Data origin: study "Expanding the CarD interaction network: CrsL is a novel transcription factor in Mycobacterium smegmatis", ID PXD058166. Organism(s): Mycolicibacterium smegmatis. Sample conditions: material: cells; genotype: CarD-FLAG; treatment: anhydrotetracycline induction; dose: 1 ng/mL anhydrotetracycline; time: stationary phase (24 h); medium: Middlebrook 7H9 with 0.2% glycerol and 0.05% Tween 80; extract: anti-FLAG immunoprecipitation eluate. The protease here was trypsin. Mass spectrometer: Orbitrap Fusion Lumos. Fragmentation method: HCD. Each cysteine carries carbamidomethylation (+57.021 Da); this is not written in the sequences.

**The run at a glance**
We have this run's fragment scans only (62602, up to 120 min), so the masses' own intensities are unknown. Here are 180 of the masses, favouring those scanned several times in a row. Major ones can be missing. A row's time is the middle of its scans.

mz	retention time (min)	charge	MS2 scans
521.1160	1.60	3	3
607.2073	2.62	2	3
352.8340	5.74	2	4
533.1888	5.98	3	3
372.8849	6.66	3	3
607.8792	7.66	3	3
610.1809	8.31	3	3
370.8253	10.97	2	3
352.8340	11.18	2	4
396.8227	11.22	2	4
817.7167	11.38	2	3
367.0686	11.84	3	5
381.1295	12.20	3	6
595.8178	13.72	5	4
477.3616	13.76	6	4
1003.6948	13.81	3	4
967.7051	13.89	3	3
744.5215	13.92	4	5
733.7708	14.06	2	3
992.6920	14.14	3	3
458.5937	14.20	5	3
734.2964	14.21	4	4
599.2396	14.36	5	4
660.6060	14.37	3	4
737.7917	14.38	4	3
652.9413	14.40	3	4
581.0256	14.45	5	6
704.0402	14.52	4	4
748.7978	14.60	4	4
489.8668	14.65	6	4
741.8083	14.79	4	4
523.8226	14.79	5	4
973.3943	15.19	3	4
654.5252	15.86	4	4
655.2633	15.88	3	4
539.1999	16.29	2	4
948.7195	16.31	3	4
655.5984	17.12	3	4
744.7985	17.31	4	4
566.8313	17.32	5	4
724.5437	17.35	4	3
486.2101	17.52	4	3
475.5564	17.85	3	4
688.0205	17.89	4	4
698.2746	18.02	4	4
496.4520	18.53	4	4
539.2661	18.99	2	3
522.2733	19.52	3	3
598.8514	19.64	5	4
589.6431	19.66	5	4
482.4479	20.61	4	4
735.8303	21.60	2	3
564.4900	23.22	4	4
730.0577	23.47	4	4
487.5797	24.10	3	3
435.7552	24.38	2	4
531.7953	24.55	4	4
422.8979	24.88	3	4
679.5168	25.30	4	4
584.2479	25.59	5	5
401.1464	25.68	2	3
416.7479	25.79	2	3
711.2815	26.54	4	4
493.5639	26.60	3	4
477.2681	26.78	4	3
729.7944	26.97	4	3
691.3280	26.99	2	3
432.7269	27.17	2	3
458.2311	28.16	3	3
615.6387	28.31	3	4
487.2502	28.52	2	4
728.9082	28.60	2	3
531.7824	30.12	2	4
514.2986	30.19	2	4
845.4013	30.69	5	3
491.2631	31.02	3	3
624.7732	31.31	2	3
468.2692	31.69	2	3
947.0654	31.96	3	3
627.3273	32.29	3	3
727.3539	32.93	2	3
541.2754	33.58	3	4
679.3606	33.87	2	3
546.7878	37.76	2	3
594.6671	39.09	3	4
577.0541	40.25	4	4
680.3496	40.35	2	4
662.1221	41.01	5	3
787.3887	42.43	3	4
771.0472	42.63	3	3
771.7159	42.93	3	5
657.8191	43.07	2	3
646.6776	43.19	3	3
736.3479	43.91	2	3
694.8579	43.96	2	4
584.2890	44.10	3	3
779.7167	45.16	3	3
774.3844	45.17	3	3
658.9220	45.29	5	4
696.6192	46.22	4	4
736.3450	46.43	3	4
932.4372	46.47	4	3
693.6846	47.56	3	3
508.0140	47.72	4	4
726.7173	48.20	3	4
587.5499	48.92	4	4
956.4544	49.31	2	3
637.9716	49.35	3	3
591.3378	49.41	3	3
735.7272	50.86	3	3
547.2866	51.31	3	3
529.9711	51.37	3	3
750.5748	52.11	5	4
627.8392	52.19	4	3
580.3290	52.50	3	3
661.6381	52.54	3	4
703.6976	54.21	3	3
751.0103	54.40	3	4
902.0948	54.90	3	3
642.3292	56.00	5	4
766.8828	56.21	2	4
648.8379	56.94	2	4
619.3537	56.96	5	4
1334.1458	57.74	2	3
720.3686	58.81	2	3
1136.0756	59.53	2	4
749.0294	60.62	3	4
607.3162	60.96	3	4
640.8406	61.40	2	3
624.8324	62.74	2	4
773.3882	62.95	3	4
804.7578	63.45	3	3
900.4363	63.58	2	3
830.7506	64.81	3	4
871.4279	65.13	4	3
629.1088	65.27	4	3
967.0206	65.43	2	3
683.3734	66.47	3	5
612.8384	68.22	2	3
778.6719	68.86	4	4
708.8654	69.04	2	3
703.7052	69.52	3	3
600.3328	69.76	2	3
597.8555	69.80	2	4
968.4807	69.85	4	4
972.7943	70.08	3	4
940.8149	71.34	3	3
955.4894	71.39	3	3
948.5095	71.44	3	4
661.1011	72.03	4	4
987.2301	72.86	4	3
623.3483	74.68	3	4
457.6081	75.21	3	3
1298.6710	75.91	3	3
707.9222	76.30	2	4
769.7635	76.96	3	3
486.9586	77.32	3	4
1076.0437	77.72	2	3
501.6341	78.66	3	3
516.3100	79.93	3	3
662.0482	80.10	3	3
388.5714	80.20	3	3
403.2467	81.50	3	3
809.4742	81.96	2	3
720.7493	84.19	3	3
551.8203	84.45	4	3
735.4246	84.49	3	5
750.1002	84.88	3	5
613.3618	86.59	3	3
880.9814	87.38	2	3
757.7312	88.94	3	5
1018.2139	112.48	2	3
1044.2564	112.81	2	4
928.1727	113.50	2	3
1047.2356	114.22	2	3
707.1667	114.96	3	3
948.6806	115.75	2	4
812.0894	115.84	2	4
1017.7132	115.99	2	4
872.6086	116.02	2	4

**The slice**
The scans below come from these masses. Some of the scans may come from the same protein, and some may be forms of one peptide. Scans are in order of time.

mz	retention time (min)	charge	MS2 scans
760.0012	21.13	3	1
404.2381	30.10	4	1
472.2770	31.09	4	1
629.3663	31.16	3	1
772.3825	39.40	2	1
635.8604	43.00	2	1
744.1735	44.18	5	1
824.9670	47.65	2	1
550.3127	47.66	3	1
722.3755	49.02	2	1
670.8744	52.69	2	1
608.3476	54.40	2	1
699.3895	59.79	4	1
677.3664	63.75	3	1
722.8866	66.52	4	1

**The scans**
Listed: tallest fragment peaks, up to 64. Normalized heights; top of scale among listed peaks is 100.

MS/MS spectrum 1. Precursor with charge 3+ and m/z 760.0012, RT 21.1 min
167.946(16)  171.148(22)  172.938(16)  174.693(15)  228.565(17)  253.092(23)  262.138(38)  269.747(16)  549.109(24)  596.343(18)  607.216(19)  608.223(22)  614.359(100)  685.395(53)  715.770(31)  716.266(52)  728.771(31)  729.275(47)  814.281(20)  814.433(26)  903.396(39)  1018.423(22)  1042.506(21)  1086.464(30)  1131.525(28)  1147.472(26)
Call: AREEMSGAADESDDEAPAGTIR (confidence 90%)
What each peak is:
596.343  y6-H2O
614.359  y6
685.395  y7
814.433  y8
903.396  b9
1018.423  b10
1131.525  y11
1147.472  b11

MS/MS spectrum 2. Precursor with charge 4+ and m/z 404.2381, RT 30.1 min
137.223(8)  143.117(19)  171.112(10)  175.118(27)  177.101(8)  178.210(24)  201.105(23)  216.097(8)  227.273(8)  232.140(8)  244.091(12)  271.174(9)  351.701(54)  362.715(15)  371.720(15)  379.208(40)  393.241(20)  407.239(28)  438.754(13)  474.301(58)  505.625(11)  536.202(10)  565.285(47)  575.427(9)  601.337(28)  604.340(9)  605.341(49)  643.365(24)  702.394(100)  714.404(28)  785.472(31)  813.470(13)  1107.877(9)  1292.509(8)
Call: unknown

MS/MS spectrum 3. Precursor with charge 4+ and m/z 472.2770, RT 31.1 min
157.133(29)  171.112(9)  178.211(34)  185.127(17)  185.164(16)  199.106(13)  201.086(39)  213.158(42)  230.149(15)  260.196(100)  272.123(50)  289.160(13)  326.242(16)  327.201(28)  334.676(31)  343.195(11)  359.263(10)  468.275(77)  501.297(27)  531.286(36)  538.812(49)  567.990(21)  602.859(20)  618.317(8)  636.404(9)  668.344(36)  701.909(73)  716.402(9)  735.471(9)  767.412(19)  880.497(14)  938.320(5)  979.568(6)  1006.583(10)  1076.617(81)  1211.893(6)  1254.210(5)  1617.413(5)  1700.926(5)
Call: IAAEVPTKPVIVHIEGGR (confidence 99%)
What each peak is:
157.133  a2
171.112  internal-PT-CO
185.127  b2
185.164  internal-VI-CO
199.106  internal-PT
201.086  internal-AE
213.158  internal-VI
230.149  internal-TK
272.123  internal-AAE
289.160  y3
327.201  internal-PTK
334.676  y6++
468.275  y13+++
501.297  y14+++
531.286  y5
538.812  y10++
567.990  y16+++
602.859  y11++
636.404  internal-PTKPVI
668.344  y6
701.909  y13++
767.412  y7
880.497  y8
979.568  y9
1006.583  b10
1076.617  y10

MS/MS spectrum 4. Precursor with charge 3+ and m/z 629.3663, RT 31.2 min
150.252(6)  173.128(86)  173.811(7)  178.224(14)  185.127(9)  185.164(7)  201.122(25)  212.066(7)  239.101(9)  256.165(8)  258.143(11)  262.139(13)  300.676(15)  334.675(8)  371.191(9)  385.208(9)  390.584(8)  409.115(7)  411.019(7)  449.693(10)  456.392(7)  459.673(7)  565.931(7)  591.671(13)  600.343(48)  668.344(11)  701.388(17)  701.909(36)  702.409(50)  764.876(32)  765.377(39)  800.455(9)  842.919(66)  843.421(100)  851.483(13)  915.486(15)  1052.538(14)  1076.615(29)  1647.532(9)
The same neutral mass as scan 3, at another charge and at about the same time. The peaks in common include scan 3's b2, y6, y6++, y10 and y13++.
Call: IAAEVPTKPVIVHIEGGR (confidence 90%)
What each peak is:
185.127  b2
256.165  b3
334.675  y6++
385.208  b4
591.671  y17+++
668.344  y6
701.909  y13++
702.409  y13++ 13C
851.483  y16++
1076.615  y10

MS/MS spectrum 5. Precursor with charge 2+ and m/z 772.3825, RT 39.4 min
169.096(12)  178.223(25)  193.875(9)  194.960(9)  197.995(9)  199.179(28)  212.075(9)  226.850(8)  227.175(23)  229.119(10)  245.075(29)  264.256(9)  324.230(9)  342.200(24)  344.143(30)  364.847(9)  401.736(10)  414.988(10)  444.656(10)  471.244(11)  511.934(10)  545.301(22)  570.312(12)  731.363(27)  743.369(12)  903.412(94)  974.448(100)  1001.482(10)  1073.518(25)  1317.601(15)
Call: LLDEVAGDADAVAER (confidence 99%)
What each peak is:
199.179  a2
227.175  b2
229.119  internal-LD
245.075  internal-DE
342.200  b3
344.143  internal-DEV
471.244  b4
545.301  y5
570.312  b5
731.363  y7
903.412  y9
974.448  y10
1073.518  y11
1317.601  y13

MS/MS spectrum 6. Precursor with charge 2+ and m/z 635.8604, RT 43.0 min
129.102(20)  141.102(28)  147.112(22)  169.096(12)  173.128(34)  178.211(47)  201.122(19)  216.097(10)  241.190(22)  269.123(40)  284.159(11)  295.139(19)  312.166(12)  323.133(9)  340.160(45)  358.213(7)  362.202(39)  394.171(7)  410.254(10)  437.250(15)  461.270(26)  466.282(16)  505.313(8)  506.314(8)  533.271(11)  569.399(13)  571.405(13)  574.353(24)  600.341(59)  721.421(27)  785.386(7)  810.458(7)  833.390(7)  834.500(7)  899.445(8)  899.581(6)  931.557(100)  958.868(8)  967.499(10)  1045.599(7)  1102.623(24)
Call: APGNPLFIVSQK (confidence 99%)
What each peak is:
129.102  y1-H2O
141.102  a2
147.112  y1
169.096  b2
216.097  internal-SQ
269.123  internal-PGN
312.166  a4
323.133  b4-NH3
340.160  b4
358.213  internal-PLF
362.202  y3
461.270  y4
466.282  y8++
533.271  b6-NH3
574.353  y5
600.341  y11++
721.421  y6
834.500  y7
931.557  y8
1045.599  y9
1102.623  y10

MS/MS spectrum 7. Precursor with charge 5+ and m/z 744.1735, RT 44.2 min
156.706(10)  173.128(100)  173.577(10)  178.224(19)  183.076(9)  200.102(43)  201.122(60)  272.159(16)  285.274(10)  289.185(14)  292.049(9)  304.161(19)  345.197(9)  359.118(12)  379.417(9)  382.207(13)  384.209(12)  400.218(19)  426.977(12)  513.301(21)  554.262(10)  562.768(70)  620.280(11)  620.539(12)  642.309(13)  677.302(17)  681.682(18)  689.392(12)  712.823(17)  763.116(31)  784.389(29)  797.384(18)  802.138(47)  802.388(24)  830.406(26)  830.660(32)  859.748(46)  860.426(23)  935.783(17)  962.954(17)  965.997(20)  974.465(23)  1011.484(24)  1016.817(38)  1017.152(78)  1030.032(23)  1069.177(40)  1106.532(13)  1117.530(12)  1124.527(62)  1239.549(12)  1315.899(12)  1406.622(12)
Call: SLAQLGVGADDIAVISKHDTSTLANDPNETELHER (confidence 90%)
What each peak is:
173.128  a2
200.102  internal-AQ
201.122  b2
272.159  b3
304.161  y2
359.118  internal-GADD
382.207  b4-H2O
400.218  b4
513.301  b5
562.768  y9++
620.280  y10++
677.302  y11++
712.823  y12++
784.389  y6
859.748  y23+++
935.783  y25+++
1016.817  y28+++
1017.152  y28+++ 13C
1106.532  y31+++
1124.527  y9
1239.549  y10
1406.622  y12-H2O

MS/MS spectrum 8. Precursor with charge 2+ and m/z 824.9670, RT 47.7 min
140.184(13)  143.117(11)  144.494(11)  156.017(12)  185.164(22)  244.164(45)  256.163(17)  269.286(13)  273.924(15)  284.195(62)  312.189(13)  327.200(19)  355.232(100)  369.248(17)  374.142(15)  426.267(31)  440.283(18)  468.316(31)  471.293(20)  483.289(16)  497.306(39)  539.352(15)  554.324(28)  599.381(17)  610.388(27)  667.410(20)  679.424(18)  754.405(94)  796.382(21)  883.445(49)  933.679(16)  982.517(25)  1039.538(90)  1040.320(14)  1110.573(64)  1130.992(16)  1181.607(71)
Call: AVLAIAAGVEGPENLPK (confidence 99%)
What each peak is:
143.117  a2
244.164  y2
256.163  internal-AIA
284.195  b3
327.200  internal-AIAA
355.232  b4
369.248  internal-LAIA
468.316  b5
471.293  y4
539.352  b6
610.388  b7
667.410  b8
754.405  y7
883.445  y8
982.517  y9
1039.538  y10
1110.573  y11
1181.607  y12

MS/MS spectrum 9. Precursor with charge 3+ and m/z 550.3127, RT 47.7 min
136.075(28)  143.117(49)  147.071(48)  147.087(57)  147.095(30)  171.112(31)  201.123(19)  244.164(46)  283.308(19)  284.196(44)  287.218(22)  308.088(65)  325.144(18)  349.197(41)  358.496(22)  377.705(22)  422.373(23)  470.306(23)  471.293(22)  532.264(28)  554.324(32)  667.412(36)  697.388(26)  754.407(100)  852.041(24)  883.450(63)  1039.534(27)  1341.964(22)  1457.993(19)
Same neutral mass as scan 8, at another charge and at about the same time. Recurring here: that scan's b3, b8, y2, y4, y7, y8 and y10.
Call: AVLAIAAGVEGPENLPK (confidence 99%)
What each peak is:
143.117  a2
171.112  b2
244.164  y2
284.196  b3
349.197  y6++
377.705  y7++
471.293  y4
667.412  b8
697.388  y6
754.407  y7
883.450  y8
1039.534  y10

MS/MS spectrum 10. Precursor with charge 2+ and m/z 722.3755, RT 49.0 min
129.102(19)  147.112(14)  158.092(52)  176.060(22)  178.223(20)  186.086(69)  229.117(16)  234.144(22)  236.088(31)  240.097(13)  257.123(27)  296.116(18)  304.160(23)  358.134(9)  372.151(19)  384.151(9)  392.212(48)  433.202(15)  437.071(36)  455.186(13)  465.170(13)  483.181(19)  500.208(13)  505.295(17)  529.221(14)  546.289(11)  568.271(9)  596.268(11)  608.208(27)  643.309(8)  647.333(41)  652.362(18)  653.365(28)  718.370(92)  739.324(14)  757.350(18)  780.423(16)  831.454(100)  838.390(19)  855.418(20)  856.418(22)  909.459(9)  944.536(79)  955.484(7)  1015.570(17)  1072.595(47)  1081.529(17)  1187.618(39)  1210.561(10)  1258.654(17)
Call: NAADGALLATLEER (confidence 99%)
What each peak is:
158.092  a2
186.086  b2
240.097  b3-NH3
257.123  b3
304.160  y2
372.151  b4
433.202  y3
483.181  b6-NH3
500.208  b6
546.289  y4
596.268  b7-NH3
647.333  y5
718.370  y6
831.454  y7
944.536  y8
1015.570  y9
1072.595  y10
1187.618  y11
1258.654  y12
Further peaks fit a co-eluting peptide: LGEDNINVVEGNEQFISASK [z=3] - y1 147.112, y2 234.144, y4 392.212, y5 505.295, b5 529.221, y6 652.362, y7 780.423, b8 855.418, y8 909.459

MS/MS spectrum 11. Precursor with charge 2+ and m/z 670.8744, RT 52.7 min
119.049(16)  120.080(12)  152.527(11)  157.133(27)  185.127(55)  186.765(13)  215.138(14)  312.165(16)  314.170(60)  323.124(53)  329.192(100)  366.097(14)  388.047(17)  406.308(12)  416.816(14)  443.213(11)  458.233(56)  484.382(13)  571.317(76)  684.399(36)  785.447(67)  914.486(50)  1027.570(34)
Call: IAELETLLEPGR (confidence 99%)
What each peak is:
157.133  a2
185.127  b2
215.138  internal-TL
312.165  y3-NH3
314.170  b3
329.192  y3
443.213  internal-AELE
458.233  y4
571.317  y5
684.399  y6
785.447  y7
914.486  y8
1027.570  y9

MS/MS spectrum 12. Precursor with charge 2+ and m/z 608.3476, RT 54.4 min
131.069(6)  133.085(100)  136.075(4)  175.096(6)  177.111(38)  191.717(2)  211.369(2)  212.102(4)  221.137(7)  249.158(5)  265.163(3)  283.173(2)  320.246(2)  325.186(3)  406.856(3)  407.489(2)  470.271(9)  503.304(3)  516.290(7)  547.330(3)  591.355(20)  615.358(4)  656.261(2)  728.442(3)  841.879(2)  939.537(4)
Call: YIPNLVPRPF (confidence 85%)
What each peak is:
136.075  Y immonium
249.158  a2
470.271  y8++
516.290  y4
615.358  y5
728.442  y6
939.537  y8

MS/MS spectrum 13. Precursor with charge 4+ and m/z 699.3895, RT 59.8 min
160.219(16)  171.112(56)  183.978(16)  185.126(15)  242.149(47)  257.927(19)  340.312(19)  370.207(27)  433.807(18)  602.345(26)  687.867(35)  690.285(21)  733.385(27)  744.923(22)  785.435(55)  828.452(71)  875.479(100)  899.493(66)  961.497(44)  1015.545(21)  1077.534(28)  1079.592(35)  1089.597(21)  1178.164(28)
Call: VAAAGAPVKVDLTGGLGDIKIDMAELAAK (confidence 90%)
What each peak is:
171.112  b2
185.126  internal-LA
242.149  b3
370.207  b5
602.345  y6
687.867  y13++
733.385  y7
785.435  y23+++
875.479  y27+++
899.493  y18-H2O++
961.497  y9
1015.545  y20++
1079.592  y21++
1089.597  y10

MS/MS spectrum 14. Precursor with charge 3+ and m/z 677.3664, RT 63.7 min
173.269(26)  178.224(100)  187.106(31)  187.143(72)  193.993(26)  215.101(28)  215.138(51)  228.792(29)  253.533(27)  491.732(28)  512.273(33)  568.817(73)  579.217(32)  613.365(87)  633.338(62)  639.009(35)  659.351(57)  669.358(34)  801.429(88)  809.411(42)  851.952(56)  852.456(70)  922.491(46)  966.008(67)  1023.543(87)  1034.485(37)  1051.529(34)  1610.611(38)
Call: VDLTGGLGDIKIDMAELAAK (confidence 90%)
What each peak is:
187.106  a2
215.101  b2
659.351  y12++
801.429  y16++
851.952  y17++
852.456  y17++ 13C
966.008  y19++

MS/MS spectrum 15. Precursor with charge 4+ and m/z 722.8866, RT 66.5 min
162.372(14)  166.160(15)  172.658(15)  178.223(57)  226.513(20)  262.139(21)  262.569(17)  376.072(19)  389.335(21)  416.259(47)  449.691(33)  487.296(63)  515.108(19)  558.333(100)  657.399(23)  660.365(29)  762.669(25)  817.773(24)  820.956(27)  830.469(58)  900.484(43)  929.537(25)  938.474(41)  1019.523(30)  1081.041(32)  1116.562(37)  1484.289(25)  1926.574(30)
Call: GGDLGGLHAGALASAADVDKVIDGAVAAVAAR (confidence 90%)
What each peak is:
416.259  y4
487.296  y5
558.333  y6
657.399  y7
820.956  y17++
900.484  y10
938.474  b21++
1019.523  b12
1081.041  b24++
1116.562  b25++

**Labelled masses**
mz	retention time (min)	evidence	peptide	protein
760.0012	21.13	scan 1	AREEMSGAADESDDEAPAGTIR	Fatty acid synthase (I7GCU8)
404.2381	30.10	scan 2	no label	-
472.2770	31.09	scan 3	IAAEVPTKPVIVHIEGGR	Fatty acid synthase (I7GCU8)
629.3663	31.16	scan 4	IAAEVPTKPVIVHIEGGR	Fatty acid synthase (I7GCU8)
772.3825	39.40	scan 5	LLDEVAGDADAVAER	Fatty acid synthase (I7GCU8)
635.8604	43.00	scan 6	APGNPLFIVSQK	Fatty acid synthase (I7GCU8)
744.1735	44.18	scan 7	SLAQLGVGADDIAVISKHDTSTLANDPNETELHER	Fatty acid synthase (I7GCU8)
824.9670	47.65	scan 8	AVLAIAAGVEGPENLPK	Fatty acid synthase (I7GCU8)
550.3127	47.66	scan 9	AVLAIAAGVEGPENLPK	Fatty acid synthase (I7GCU8)
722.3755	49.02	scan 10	NAADGALLATLEER	Fatty acid synthase (I7GCU8)
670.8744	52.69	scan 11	IAELETLLEPGR	Fatty acid synthase (I7GCU8)
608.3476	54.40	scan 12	YIPNLVPRPF	Fatty acid synthase (I7GCU8)
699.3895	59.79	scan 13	VAAAGAPVKVDLTGGLGDIKIDMAELAAK	Fatty acid synthase (I7GCU8)
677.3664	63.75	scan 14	VDLTGGLGDIKIDMAELAAK	Fatty acid synthase (I7GCU8)
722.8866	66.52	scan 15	GGDLGGLHAGALASAADVDKVIDGAVAAVAAR	Fatty acid synthase (I7GCU8)

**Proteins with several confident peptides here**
- Scans 1, 3, 4, 5, 6, 7, 8, 9, 10, 11, 12, 13, 14 and 15: 12 peptides of Fatty acid synthase (MSMEI_4637, I7GCU8). These scans cover residues 472-483, 563-580, 708-722, 1044-1060, 1178-1191, 1614-1623, 1932-1963, 2383-2433, 2875-2909 and 2917-2928 of its 3089 residues.